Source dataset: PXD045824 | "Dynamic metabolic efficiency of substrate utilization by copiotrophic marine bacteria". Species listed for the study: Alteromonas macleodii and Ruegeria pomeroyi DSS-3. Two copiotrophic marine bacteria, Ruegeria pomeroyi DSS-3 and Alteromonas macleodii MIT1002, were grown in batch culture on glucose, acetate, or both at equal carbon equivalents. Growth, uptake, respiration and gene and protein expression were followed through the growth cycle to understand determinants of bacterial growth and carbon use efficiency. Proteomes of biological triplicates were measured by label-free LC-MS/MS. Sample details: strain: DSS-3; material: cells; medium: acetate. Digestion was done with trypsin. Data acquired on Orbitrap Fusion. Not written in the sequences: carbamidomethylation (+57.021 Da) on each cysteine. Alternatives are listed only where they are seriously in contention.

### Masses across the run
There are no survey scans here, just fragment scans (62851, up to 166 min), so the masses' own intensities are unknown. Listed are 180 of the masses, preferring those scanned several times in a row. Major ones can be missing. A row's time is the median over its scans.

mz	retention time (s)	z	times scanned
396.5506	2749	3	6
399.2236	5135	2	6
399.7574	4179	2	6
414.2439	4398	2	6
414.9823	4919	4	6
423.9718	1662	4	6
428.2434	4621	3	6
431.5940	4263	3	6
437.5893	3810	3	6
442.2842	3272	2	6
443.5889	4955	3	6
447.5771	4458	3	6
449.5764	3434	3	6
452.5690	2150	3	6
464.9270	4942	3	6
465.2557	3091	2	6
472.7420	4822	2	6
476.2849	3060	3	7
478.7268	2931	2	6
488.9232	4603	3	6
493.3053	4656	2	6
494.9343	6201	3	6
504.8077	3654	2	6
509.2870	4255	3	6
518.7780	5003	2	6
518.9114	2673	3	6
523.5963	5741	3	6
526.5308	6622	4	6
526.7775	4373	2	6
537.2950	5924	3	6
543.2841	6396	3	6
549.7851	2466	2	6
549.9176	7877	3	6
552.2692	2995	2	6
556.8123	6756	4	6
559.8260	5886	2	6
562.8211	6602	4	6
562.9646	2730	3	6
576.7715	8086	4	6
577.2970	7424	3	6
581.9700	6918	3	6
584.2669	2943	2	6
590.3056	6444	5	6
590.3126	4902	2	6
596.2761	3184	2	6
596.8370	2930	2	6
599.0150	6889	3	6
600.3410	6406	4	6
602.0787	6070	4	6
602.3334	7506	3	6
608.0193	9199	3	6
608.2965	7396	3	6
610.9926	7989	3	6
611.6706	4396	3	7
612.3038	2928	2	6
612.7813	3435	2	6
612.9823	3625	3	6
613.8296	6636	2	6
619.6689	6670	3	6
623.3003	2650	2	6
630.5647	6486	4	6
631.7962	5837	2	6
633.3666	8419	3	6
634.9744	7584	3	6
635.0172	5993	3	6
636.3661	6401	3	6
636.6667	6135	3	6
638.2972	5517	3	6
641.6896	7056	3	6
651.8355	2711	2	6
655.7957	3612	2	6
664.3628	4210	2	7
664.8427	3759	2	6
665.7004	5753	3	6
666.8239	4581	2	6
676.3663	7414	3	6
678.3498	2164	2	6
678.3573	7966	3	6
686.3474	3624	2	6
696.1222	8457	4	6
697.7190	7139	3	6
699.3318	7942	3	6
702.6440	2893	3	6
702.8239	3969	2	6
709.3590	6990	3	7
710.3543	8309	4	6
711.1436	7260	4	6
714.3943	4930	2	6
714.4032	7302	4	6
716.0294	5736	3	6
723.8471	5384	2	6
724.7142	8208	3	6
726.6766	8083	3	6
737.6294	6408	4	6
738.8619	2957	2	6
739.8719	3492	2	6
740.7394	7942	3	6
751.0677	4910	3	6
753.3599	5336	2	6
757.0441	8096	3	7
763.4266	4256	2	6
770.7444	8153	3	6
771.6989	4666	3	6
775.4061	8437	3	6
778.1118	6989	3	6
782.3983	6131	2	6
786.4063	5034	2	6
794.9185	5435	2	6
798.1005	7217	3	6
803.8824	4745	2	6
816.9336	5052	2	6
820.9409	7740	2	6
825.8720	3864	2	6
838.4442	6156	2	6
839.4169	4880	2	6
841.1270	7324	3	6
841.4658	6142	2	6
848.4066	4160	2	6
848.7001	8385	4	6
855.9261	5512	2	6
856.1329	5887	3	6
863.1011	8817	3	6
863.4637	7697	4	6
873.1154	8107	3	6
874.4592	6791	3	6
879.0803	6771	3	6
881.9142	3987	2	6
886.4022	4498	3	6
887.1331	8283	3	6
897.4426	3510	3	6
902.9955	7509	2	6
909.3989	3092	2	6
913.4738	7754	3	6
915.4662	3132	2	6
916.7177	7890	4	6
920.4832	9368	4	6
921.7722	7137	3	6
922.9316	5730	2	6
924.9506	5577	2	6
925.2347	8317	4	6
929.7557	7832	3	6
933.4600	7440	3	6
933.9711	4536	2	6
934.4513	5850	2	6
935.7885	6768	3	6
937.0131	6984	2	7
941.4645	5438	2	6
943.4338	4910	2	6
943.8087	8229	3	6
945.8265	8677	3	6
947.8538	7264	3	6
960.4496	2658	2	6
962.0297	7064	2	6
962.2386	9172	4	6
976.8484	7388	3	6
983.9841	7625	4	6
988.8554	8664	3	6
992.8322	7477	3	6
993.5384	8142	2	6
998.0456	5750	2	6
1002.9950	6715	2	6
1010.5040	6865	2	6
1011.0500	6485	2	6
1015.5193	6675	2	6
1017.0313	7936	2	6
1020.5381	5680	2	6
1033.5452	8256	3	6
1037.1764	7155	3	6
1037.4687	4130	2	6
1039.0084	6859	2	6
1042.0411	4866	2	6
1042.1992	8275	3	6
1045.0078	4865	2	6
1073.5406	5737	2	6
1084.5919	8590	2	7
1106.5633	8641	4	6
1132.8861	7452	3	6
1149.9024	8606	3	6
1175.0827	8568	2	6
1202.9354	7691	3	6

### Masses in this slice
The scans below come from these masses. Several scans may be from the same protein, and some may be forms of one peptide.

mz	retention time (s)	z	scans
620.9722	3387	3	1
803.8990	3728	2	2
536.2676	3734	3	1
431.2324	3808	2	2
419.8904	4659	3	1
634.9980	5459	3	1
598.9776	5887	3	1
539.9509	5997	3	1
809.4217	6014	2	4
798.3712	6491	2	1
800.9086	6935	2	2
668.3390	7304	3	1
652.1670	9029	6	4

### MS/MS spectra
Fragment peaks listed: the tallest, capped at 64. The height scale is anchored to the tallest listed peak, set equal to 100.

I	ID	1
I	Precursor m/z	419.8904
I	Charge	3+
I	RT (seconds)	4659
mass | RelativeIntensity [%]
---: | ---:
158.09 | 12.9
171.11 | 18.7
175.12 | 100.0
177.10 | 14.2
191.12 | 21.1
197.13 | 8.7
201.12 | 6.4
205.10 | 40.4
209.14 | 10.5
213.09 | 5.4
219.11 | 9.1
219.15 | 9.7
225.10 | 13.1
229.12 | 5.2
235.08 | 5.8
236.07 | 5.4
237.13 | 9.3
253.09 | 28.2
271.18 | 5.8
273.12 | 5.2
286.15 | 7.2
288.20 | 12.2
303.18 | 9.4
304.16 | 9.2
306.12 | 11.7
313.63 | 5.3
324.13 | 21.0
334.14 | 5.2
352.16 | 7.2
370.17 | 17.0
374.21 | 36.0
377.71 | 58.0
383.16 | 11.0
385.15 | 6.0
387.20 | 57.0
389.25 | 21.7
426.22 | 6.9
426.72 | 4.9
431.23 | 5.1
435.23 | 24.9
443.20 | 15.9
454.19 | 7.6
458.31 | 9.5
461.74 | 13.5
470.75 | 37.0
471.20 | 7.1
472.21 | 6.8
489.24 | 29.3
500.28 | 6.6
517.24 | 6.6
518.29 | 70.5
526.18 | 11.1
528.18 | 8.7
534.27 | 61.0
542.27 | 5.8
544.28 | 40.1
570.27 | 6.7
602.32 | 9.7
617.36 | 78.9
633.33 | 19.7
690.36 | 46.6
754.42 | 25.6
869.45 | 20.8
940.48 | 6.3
Peak annotations: y1-NH3 = 158.09 | b2 = 171.11 | y1 = 175.12 | internal-FA-CO = 191.12 | internal-VE-CO = 201.12 | internal-HV-CO = 209.14 | internal-FA = 219.11 | internal-DH-CO = 225.10 | internal-VE = 229.12 | internal-HV = 237.13 | internal-DH = 253.09 | y2-NH3 = 271.18 | y2 = 288.20 | internal-ADH = 324.13 | internal-FAD = 334.14 | internal-DHV = 352.16 | y6++ = 377.71 | y3 = 389.25 | y7-H2O++ = 426.22 | y7++ = 435.23 | y8-H2O++ = 461.74 | y8++ = 470.75 | internal-FADH = 471.20 | y4-H2O = 500.28 | y4 = 518.29 | y9++ = 544.28 | y5 = 617.36 | y6 = 754.42 | y7 = 869.45 | y8 = 940.48
Sequences that fit:
1. GLFADHVETLR: firm
Probably co-isolated: FGVFPDR (2+, m/z 419.22): b2 = 205.10 | b3 = 304.16 | y3 = 387.20 | y4 = 534.27 | y5 = 633.33 | y6 = 690.36

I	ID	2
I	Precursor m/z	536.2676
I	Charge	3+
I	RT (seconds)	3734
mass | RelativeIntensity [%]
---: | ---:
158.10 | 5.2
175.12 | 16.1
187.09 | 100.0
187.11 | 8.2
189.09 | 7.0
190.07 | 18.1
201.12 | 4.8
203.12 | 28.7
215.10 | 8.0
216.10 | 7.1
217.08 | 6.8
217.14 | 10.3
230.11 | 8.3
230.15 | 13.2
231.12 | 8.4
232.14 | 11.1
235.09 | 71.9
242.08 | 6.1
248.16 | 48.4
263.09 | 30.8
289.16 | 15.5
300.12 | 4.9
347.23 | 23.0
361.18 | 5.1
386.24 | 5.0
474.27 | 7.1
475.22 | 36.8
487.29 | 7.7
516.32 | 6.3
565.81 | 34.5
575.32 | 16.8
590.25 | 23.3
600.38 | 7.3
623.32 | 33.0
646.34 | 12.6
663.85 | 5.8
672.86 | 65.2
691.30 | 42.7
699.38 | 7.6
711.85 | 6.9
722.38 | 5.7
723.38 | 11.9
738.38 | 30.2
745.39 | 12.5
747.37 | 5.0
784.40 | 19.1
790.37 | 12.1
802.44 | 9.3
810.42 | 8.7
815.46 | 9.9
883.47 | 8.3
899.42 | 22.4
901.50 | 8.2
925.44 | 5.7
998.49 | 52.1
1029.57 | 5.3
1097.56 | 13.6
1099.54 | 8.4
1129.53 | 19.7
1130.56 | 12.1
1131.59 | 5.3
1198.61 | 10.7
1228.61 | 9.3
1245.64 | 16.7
Peak annotations: y2-H2O = 230.15 | a2 = 235.09 | y2 = 248.16 | b2 = 263.09 | internal-PSD = 300.12 | y3 = 347.23 | y10++ = 565.81 | y11++ = 623.32 | y6 = 646.34 | y12-H2O++ = 663.85 | y12++ = 672.86 | y13++ = 738.38 | y7 = 802.44 | y9 = 1029.57 | y11-NH3 = 1228.61 | y11 = 1245.64
Sequences that fit:
1. MMVDTQVRPSDVTK: firm

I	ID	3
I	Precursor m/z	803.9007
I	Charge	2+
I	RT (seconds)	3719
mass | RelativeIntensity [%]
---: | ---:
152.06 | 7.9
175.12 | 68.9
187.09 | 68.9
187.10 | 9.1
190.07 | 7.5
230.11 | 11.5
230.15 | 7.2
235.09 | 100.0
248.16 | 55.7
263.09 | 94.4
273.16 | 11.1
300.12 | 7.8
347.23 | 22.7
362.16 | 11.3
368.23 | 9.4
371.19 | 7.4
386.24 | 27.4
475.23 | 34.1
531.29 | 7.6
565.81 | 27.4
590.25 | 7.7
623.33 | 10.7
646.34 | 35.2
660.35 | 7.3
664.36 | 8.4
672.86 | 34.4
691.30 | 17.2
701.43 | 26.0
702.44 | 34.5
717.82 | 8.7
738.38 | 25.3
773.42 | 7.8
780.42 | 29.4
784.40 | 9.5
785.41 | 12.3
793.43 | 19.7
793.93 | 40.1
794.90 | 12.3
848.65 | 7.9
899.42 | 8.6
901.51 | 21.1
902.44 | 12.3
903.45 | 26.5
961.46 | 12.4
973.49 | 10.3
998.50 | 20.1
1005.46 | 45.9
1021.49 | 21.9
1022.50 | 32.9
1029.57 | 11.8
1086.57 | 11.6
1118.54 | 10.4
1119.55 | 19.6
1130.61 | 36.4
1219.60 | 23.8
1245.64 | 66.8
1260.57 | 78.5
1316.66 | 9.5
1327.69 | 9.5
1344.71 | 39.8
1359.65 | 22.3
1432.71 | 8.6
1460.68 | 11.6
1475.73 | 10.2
The same neutral mass as scan 2, at another charge and at about the same time. Recurring here: that scan's y3, y6, y9, y10++, y11, y11++, y12++ and y13++.
Peak annotations: internal-TQ = 230.11 | y2-H2O = 230.15 | a2 = 235.09 | y2 = 248.16 | b2 = 263.09 | internal-PSD = 300.12 | y3 = 347.23 | b3 = 362.16 | y10++ = 565.81 | y11++ = 623.33 | y6 = 646.34 | y12++ = 672.86 | y13++ = 738.38 | y7-NH3 = 785.41 | precursor-H2O++ = 794.90 | y8 = 901.51 | b8 = 961.46 | y9 = 1029.57 | y10 = 1130.61 | y11 = 1245.64 | b11 = 1260.57 | y12-NH3 = 1327.69 | y12 = 1344.71 | b12 = 1359.65 | b13 = 1460.68
Sequences that fit:
1. MMVDTQVRPSDVTK: firm

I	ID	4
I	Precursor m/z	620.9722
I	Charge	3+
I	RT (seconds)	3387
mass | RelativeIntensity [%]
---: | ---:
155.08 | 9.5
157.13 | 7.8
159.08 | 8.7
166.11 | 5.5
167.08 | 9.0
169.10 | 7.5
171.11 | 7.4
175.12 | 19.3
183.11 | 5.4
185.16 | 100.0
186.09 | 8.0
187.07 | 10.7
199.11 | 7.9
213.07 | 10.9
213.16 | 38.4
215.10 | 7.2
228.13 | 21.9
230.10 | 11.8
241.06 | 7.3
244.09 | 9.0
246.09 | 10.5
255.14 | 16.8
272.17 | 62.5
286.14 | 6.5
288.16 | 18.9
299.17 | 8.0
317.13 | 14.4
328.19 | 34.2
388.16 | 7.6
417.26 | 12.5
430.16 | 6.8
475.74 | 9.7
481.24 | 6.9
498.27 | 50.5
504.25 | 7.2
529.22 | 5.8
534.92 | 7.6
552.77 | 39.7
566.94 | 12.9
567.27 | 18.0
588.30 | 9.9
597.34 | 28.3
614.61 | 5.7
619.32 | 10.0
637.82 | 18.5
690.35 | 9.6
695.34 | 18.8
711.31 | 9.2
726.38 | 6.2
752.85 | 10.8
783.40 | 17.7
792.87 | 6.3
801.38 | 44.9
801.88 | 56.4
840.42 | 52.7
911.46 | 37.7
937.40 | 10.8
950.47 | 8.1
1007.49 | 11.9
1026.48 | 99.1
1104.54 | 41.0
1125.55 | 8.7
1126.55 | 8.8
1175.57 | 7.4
Peak annotations: b3 = 228.13 | b4 = 299.17 | y3 = 417.26 | y8++ = 475.74 | y9++ = 504.25 | y10++ = 552.77 | y11++ = 588.30 | y5 = 619.32 | y6 = 690.35 | y8 = 950.47 | y9 = 1007.49 | y10 = 1104.54 | y11 = 1175.57
Sequences that fit:
1. AGVAANMAAPGPYASDNRK: firm
Probably co-isolated: IVDAGGEVPEPR (2+, m/z 619.82): y1 = 175.12 | b2 = 213.16 | y2 = 272.17 | b3 = 328.19 | y4 = 498.27 | y5 = 597.34 | y6 = 726.38 | y7 = 783.40 | y8 = 840.42 | y9 = 911.46 | y10 = 1026.48 | y11 = 1125.55

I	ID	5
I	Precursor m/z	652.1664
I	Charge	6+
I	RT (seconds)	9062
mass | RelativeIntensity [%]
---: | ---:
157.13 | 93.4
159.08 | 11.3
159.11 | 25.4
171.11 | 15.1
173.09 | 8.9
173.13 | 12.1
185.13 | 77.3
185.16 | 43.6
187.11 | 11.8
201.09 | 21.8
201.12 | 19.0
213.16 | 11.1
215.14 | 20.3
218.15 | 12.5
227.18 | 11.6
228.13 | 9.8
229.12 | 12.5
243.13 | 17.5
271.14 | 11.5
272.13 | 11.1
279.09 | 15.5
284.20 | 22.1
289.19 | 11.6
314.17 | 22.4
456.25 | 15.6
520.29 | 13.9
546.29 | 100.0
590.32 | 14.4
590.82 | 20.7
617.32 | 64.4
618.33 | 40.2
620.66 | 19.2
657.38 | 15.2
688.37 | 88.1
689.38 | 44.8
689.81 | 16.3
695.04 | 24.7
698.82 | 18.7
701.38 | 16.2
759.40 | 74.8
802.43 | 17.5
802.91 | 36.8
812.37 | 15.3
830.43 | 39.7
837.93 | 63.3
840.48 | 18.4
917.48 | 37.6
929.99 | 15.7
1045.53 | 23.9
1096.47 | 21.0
Peak annotations: no ion series assigned
Sequences that fit: no reliable match

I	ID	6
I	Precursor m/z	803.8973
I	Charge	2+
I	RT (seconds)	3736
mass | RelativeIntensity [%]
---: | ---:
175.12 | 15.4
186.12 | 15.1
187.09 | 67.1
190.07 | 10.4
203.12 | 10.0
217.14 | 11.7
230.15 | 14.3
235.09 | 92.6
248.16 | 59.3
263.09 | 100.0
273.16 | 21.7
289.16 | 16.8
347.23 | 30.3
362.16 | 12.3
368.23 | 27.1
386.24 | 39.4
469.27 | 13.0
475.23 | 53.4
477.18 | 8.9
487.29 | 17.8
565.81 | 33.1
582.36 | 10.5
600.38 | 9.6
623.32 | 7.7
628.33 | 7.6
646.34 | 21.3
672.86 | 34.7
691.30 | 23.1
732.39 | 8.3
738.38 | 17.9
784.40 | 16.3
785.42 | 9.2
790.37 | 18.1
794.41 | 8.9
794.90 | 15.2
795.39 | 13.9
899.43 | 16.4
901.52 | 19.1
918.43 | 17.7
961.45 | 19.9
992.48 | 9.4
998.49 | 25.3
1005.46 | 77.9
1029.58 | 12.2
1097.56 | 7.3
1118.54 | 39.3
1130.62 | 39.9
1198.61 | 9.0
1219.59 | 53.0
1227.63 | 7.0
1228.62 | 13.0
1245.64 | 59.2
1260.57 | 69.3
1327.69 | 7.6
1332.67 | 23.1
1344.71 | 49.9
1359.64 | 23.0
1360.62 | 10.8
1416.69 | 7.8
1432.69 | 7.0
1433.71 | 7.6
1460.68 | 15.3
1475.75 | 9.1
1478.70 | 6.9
The same neutral mass as scan 2, at another charge and at about the same time. Recurring here: scan 2's y3, y6, y9, y10++, y11, y11++, y12++ and y13++.
Peak annotations: y2-H2O = 230.15 | a2 = 235.09 | y2 = 248.16 | b2 = 263.09 | y3 = 347.23 | b3 = 362.16 | b4 = 477.18 | y10++ = 565.81 | y11++ = 623.32 | y6-H2O = 628.33 | y6 = 646.34 | y12++ = 672.86 | y13++ = 738.38 | y7-NH3 = 785.42 | b8 = 961.45 | y9 = 1029.58 | y10 = 1130.62 | y11-H2O = 1227.63 | y11-NH3 = 1228.62 | y11 = 1245.64 | b11 = 1260.57 | y12-NH3 = 1327.69 | y12 = 1344.71 | b12 = 1359.64 | a13 = 1432.69 | a13 isotope = 1433.71 | b13 = 1460.68 | y13 = 1475.75
Sequences that fit:
1. MMVDTQVRPSDVTK: firm

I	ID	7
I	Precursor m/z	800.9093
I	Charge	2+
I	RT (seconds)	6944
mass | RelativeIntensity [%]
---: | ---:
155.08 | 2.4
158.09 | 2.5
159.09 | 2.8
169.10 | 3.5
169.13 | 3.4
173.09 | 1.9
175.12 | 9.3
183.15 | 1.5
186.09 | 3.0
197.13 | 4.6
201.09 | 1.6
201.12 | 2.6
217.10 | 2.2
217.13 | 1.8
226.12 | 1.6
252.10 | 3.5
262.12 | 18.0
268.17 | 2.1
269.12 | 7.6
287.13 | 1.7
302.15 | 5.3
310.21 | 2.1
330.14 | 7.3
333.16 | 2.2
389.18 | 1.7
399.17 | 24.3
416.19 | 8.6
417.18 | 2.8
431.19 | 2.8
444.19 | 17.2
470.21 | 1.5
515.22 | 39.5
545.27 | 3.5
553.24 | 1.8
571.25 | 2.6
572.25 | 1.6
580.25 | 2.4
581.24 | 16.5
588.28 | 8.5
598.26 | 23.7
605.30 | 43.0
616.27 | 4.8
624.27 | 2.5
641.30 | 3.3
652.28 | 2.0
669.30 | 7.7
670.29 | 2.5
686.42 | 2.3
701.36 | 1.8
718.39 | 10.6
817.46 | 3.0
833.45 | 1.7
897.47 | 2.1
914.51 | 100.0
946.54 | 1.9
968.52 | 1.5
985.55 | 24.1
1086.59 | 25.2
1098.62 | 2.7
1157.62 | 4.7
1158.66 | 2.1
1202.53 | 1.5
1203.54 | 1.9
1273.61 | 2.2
Peak annotations: a2 = 155.08 | y1-NH3 = 158.09 | internal-AP = 169.10 | internal-PV-CO = 169.13 | internal-AT = 173.09 | y1 = 175.12 | internal-NA = 186.09 | internal-PV = 197.13 | internal-FN = 262.12 | internal-APV = 268.17 | y2-NH3 = 287.13 | a3 = 302.15 | internal-PVL = 310.21 | b3 = 330.14 | internal-AFN = 333.16 | a4 = 416.19 | internal-PGFE = 431.19 | b4 = 444.19 | b5 = 515.22 | y5-NH3 = 588.28 | b6-H2O = 598.26 | y5 = 605.30 | b6 = 616.27 | b7-H2O = 669.30 | y6-NH3 = 701.36 | y6 = 718.39 | y7 = 817.46 | y8 = 914.51 | y9-NH3 = 968.52 | y9 = 985.55 | y10 = 1086.59 | y11 = 1157.62
Sequences that fit:
1. (pyro)-QAFNATAPVLPGFER: firm

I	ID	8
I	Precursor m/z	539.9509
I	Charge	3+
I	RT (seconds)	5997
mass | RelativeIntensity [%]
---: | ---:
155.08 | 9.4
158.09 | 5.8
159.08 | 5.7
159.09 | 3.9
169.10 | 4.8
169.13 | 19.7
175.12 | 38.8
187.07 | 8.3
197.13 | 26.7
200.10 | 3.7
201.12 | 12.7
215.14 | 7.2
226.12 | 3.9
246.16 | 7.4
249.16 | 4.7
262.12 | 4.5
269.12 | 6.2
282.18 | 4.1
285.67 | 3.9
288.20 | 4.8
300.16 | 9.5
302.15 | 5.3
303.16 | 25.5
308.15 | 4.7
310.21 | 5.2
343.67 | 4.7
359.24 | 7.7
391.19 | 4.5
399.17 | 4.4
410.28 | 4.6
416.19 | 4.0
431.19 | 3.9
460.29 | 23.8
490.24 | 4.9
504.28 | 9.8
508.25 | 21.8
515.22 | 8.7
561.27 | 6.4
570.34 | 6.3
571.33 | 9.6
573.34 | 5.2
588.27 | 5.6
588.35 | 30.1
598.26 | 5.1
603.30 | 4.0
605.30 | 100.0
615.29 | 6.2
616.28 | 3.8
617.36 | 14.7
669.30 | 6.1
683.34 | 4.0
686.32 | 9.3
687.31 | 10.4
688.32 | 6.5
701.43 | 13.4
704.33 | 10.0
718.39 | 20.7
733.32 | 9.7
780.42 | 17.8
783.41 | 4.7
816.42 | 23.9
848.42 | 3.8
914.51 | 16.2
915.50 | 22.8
Against scan 7, this peptide measures about 17.03 Da heavier. The peaks in common include scan 7's y1, y5, y6 and y8.
Peak annotations: internal-PG = 155.08 | y1-NH3 = 158.09 | internal-AP = 169.10 | internal-PV-CO = 169.13 | y1 = 175.12 | internal-PV = 197.13 | b2 = 200.10 | y3++ = 226.12 | internal-FN = 262.12 | internal-PGF = 302.15 | y5++ = 303.16 | internal-PVL = 310.21 | internal-PGFE = 431.19 | y4-H2O = 490.24 | y4 = 508.25 | b5-NH3 = 515.22 | y5-NH3 = 588.27 | y5 = 605.30 | b6-H2O = 615.29 | b7-H2O = 686.32 | b7-NH3 = 687.31 | b7 = 704.33 | y6 = 718.39 | y8 = 914.51
Sequences that fit:
1. QAFNATAPVLPGFER: firm
Probably co-isolated: KPALYAGDVLQTLAR (3+, m/z 539.31): y2 = 246.16 | y3 = 359.24 | b4 = 410.28 | y4 = 460.29 | b5 = 573.34 | y5 = 588.35 | y6 = 701.43 | b8 = 816.42

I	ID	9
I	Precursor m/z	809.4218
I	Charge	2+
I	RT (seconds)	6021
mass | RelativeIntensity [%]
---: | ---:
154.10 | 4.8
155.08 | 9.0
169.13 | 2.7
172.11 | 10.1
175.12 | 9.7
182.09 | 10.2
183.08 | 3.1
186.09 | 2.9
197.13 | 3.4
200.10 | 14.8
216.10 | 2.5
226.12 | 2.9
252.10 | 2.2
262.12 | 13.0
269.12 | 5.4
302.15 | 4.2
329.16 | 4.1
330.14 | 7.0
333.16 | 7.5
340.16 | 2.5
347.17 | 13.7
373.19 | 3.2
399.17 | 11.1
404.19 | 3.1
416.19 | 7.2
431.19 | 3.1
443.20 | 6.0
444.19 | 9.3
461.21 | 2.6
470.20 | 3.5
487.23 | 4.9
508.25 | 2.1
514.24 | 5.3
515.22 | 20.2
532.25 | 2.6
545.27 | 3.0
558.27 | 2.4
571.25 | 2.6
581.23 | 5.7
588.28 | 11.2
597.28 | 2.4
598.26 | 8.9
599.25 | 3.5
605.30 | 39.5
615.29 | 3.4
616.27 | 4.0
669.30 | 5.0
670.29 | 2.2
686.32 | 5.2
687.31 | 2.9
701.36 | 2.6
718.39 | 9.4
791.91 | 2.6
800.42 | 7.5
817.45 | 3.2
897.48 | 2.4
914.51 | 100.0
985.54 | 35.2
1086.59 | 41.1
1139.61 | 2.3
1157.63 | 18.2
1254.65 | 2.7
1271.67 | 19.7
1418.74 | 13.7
Same neutral mass as scan 8, in a different charge state and at about the same time. The peaks in common include that scan's b2, y1, y4, y5, y6 and y8.
Peak annotations: internal-PG = 155.08 | internal-PV-CO = 169.13 | a2 = 172.11 | y1 = 175.12 | b2-H2O = 182.09 | b2-NH3 = 183.08 | internal-NA = 186.09 | internal-PV = 197.13 | b2 = 200.10 | internal-FN = 262.12 | internal-PGF = 302.15 | b3-H2O = 329.16 | b3-NH3 = 330.14 | internal-AFN = 333.16 | b3 = 347.17 | internal-AFNA = 404.19 | internal-PGFE = 431.19 | b4-H2O = 443.20 | b4-NH3 = 444.19 | b4 = 461.21 | y4 = 508.25 | b5-H2O = 514.24 | b5-NH3 = 515.22 | b5 = 532.25 | y5-NH3 = 588.28 | y5 = 605.30 | b6-H2O = 615.29 | b6-NH3 = 616.27 | b7-H2O = 686.32 | b7-NH3 = 687.31 | y6-NH3 = 701.36 | y6 = 718.39 | precursor-H2O++ = 800.42 | y7 = 817.45 | y8-NH3 = 897.48 | y8 = 914.51 | y9 = 985.54 | y10 = 1086.59 | y11-H2O = 1139.61 | y11 = 1157.63 | y12-NH3 = 1254.65 | y12 = 1271.67 | y13 = 1418.74
Sequences that fit:
1. QAFNATAPVLPGFER: firm

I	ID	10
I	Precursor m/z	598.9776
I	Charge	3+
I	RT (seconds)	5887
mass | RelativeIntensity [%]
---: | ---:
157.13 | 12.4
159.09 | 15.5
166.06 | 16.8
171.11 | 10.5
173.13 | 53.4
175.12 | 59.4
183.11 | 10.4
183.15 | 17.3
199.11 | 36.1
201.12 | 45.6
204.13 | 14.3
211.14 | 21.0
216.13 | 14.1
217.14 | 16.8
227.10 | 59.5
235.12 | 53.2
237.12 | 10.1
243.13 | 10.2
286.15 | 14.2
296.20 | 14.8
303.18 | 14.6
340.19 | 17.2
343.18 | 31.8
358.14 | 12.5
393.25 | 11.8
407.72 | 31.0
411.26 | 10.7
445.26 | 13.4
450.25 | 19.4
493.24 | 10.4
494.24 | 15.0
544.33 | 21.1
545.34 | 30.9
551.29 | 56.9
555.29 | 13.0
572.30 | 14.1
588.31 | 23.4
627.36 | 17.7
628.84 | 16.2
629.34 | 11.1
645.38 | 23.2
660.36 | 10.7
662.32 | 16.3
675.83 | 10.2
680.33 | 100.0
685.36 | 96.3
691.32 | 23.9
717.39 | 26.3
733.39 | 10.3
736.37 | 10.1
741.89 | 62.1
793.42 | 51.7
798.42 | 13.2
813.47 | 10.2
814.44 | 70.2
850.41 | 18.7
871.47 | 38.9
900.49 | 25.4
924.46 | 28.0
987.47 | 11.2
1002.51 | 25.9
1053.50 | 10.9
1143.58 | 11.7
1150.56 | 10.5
Peak annotations: y1 = 175.12 | b2 = 235.12 | y2-NH3 = 286.15 | y2 = 303.18 | internal-PEM = 358.14 | internal-PLVT = 411.26 | b4 = 445.26 | y3 = 450.25 | b5 = 544.33 | y4 = 551.29 | b6-H2O = 627.36 | b6 = 645.38 | y5-H2O = 662.32 | y11++ = 675.83 | y5 = 680.33 | y6 = 793.42 | b8 = 871.47 | y7 = 924.46 | b9 = 1002.51 | y8 = 1053.50 | y9 = 1150.56
Sequences that fit:
1. PHPLVTPEMIETFQR: firm

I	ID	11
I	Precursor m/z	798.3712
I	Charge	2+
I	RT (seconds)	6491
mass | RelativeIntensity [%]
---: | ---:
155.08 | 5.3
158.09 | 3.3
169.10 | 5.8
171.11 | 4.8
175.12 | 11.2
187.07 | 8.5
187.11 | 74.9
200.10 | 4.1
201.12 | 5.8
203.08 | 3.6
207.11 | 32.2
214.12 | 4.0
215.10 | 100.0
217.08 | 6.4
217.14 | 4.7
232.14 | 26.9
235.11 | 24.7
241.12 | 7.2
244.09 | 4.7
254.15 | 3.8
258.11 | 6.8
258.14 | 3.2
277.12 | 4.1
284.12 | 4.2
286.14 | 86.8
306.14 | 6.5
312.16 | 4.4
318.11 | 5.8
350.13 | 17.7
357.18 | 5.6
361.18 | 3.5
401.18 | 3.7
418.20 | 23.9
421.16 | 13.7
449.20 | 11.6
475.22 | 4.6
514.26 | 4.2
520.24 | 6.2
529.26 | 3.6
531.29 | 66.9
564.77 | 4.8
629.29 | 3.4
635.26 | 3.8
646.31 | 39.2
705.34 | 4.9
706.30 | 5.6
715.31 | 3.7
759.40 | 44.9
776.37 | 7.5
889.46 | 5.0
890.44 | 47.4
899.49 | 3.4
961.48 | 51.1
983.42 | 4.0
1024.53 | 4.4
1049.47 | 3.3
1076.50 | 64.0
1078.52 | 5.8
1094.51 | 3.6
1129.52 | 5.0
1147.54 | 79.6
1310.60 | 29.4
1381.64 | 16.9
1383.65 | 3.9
Peak annotations: y1-NH3 = 158.09 | internal-VA = 171.11 | y1 = 175.12 | internal-AD = 187.07 | a2 = 187.11 | internal-AM = 203.08 | internal-AY-CO = 207.11 | b2 = 215.10 | y2 = 232.14 | internal-AY = 235.11 | internal-GEG = 244.09 | internal-ADA = 258.11 | a3 = 258.14 | b3 = 286.14 | internal-AYA = 306.14 | internal-DAM = 318.11 | internal-YAD = 350.13 | internal-LGEG = 357.18 | y3 = 361.18 | y4-NH3 = 401.18 | y4 = 418.20 | b4 = 449.20 | y5-NH3 = 514.26 | b5 = 520.24 | y5 = 531.29 | y6-NH3 = 629.29 | b6 = 635.26 | y6 = 646.31 | b7 = 706.30 | y7 = 759.40 | y8 = 890.44 | y9 = 961.48 | y10 = 1076.50 | y11 = 1147.54 | y12 = 1310.60 | y13 = 1381.64
Sequences that fit:
1. DVAYADAMIDLGEGR: firm

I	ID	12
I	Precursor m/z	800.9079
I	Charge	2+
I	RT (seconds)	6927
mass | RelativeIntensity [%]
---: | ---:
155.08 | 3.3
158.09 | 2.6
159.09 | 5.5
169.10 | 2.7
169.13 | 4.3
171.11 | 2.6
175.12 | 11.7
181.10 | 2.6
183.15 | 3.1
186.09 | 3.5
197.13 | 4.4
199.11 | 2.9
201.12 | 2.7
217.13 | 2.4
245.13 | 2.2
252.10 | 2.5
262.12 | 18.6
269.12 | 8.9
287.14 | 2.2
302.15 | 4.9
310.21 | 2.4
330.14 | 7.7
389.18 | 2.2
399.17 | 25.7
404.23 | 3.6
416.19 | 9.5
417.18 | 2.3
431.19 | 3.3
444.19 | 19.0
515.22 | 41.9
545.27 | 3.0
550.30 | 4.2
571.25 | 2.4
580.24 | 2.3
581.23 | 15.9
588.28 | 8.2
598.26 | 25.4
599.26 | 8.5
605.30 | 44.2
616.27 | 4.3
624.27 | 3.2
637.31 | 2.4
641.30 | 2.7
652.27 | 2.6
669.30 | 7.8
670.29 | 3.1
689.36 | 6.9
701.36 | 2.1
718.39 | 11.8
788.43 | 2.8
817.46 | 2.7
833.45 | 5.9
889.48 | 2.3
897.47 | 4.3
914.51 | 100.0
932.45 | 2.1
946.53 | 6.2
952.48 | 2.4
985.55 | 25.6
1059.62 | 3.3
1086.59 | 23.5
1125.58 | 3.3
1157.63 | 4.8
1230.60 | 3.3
The same precursor as scan 7 and at about the same time. Shared peaks include scan 7's y1, y5, y6, y7, y8, y9, y10 and y11.
Peak annotations: a2 = 155.08 | y1-NH3 = 158.09 | internal-AP = 169.10 | internal-PV-CO = 169.13 | y1 = 175.12 | internal-NA = 186.09 | internal-PV = 197.13 | internal-FN = 262.12 | y2-NH3 = 287.14 | a3 = 302.15 | internal-PVL = 310.21 | b3 = 330.14 | a4 = 416.19 | internal-PGFE = 431.19 | b4 = 444.19 | b5 = 515.22 | y5-NH3 = 588.28 | b6-H2O = 598.26 | y5 = 605.30 | b6 = 616.27 | b7-H2O = 669.30 | y6-NH3 = 701.36 | y6 = 718.39 | y7 = 817.46 | y8-NH3 = 897.47 | y8 = 914.51 | y9 = 985.55 | y10 = 1086.59 | y11 = 1157.63
Sequences that fit:
1. (pyro)-QAFNATAPVLPGFER: firm

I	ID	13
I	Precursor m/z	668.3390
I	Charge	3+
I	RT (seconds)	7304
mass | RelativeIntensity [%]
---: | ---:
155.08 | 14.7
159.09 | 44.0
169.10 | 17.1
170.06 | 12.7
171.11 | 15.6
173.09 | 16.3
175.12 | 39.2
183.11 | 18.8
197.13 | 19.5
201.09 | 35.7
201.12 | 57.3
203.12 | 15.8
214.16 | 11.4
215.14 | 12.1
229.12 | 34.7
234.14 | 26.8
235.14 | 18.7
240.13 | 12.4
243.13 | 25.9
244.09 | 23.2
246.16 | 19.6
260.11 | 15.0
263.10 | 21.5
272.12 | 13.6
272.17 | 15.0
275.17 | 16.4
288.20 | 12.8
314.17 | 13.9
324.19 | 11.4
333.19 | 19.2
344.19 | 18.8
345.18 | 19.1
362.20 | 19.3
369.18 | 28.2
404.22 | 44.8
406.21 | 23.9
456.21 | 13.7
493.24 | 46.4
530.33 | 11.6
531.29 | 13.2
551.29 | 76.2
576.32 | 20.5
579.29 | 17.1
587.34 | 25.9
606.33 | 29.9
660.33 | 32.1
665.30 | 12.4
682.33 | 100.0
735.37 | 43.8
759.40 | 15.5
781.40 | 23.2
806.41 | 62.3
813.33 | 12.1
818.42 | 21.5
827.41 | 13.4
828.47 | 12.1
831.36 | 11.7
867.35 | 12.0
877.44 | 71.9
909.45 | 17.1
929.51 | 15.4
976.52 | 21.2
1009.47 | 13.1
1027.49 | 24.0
Peak annotations: y3-NH3++ = 173.09 | a2 = 201.12 | b2 = 229.12 | y2 = 234.14 | internal-PAA = 240.13 | internal-AAE = 272.12 | internal-AEL = 314.17 | b3-H2O = 324.19 | y3-H2O = 344.19 | y3-NH3 = 345.18 | y3 = 362.20 | internal-PAAE = 369.18 | y4 = 493.24 | y5 = 606.33 | y6 = 735.37 | y7 = 806.41 | b8 = 827.41 | y8 = 877.44 | y9 = 976.52 | b10-H2O = 1009.47 | b10 = 1027.49
Sequences that fit:
1. EVIETSPAAEVAAELMQSK: firm
Probably co-isolated: ATNGDEELFDQVMFATGR (3+, m/z 667.64): y1 = 175.12 | y3 = 333.19 | y4 = 404.22 | y5 = 551.29 | y6 = 682.33 | y7 = 781.40

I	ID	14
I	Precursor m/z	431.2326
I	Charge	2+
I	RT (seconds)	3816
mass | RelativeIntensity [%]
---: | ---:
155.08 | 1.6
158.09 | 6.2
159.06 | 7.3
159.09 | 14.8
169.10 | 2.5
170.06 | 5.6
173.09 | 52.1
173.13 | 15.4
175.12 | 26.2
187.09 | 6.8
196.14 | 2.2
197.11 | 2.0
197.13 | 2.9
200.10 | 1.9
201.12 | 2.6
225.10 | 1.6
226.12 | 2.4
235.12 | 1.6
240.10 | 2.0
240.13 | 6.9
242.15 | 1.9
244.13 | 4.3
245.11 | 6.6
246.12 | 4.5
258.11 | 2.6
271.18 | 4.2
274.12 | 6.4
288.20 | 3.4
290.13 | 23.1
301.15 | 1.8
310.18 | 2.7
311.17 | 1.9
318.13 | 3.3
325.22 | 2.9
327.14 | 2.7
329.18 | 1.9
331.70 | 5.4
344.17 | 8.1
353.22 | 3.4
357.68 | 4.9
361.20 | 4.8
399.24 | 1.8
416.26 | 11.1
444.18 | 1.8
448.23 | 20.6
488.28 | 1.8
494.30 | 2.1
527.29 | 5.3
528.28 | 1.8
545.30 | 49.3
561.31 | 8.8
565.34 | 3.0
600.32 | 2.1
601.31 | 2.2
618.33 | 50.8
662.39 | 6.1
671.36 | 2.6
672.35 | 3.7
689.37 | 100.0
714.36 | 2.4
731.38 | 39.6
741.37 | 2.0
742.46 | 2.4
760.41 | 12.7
Peak annotations: b2-H2O = 155.08 | y1-NH3 = 158.09 | Imm-W = 159.09 | b2 = 173.09 | internal-LS-CO = 173.13 | y1 = 175.12 | internal-AAG = 200.10 | internal-LS = 201.12 | b3-H2O = 226.12 | internal-AGL = 242.15 | b3 = 244.13 | internal-SW-CO = 246.12 | internal-SW = 274.12 | b4 = 301.15 | internal-AGLS = 329.18 | y2-NH3 = 344.17 | y2 = 361.20 | y3 = 448.23 | y4 = 561.31 | y5-NH3 = 601.31 | y5 = 618.33 | y6-H2O = 671.36 | y6-NH3 = 672.35 | y6 = 689.37 | y7 = 760.41
Sequences that fit:
1. TAAGLSWR: firm

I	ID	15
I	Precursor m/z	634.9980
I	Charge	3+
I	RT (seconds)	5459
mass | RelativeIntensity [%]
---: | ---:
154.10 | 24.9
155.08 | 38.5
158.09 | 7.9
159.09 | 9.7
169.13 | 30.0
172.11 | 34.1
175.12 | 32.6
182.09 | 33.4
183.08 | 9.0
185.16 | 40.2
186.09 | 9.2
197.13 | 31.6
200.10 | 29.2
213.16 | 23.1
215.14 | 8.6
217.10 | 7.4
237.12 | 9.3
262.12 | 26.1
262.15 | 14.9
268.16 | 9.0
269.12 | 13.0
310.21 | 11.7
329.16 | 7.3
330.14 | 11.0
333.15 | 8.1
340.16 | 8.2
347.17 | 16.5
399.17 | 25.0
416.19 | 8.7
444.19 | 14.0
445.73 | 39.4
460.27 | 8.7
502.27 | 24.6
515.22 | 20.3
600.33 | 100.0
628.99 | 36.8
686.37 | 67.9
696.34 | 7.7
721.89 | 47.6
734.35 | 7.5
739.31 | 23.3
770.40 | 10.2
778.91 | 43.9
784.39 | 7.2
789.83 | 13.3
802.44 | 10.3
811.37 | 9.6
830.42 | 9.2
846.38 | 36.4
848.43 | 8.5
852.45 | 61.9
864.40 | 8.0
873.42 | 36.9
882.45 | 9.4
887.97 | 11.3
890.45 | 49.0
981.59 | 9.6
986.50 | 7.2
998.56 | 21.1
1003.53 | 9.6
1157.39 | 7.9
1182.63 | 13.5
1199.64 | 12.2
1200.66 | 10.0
Against scan 8, this peptide measures about 285.14 Da heavier. The peaks in common include scan 8's b2 and y1. Moved by the same mass, divided by the ion's charge: that scan's y5 to 890.45 (y7 here), y5++ to 445.73 (y7++ here), y6 to 1003.53 (y8 here), y8 to 1199.64 (y10 here).
Peak annotations: internal-PG = 155.08 | y1-NH3 = 158.09 | internal-PV-CO = 169.13 | a2 = 172.11 | y1 = 175.12 | b2-H2O = 182.09 | b2-NH3 = 183.08 | internal-VL-CO = 185.16 | internal-NA = 186.09 | internal-PV = 197.13 | b2 = 200.10 | internal-VL = 213.16 | internal-FN = 262.12 | internal-APV = 268.16 | internal-PVL = 310.21 | b3-H2O = 329.16 | b3-NH3 = 330.14 | internal-AFN = 333.15 | b3 = 347.17 | b4-NH3 = 444.19 | y7++ = 445.73 | y3 = 460.27 | y8++ = 502.27 | b5-NH3 = 515.22 | y10++ = 600.33 | precursor-H2O+++ = 628.99 | y12++ = 686.37 | y13++ = 721.89 | y14-NH3++ = 770.40 | y14++ = 778.91 | y15++ = 852.45 | y7-NH3 = 873.42 | b9-H2O = 882.45 | y16++ = 887.97 | y7 = 890.45 | y8-NH3 = 986.50 | y8 = 1003.53 | y10-NH3 = 1182.63 | y10 = 1199.64
Sequences that fit:
1. QAFNATAPVLPGFERER: firm

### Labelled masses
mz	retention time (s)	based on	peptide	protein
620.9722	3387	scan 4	AGVAANMAAPGPYASDNRK	Phytanoyl-CoA dioxygenase family protein (Q5LLM2)
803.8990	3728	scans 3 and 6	MMVDTQVRPSDVTK	pcm-1
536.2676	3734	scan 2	MMVDTQVRPSDVTK	pcm-1
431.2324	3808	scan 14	TAAGLSWR	pcm-1
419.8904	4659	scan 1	GLFADHVETLR	Phytanoyl-CoA dioxygenase family protein (Q5LLM2)
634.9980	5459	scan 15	QAFNATAPVLPGFERER	pcm-1
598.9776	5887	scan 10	PHPLVTPEMIETFQR	Phytanoyl-CoA dioxygenase family protein (Q5LLM2)
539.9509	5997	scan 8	QAFNATAPVLPGFER	pcm-1
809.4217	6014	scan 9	QAFNATAPVLPGFER	pcm-1
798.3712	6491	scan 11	DVAYADAMIDLGEGR	pcm-1
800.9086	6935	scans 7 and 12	(pyro)-QAFNATAPVLPGFER	pcm-1
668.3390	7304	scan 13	EVIETSPAAEVAAELMQSK	Phytanoyl-CoA dioxygenase family protein (Q5LLM2)
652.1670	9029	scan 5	not assigned	-

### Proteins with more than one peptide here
- Scans 1, 4, 10 and 13: 4 peptides of Phytanoyl-CoA dioxygenase family protein (SPOA0449, Q5LLM2). These scans cover residues 2-16, 24-53 and 75-93 of its 265 residues.
- Scans 2, 3, 6, 7, 8, 9, 11, 12, 14 and 15: 5 peptides of Protein-L-isoaspartate O-methyltransferase (pcm-1, Q5LU20). These scans cover residues 10-23, 45-59 and 189-213 of its 217 residues.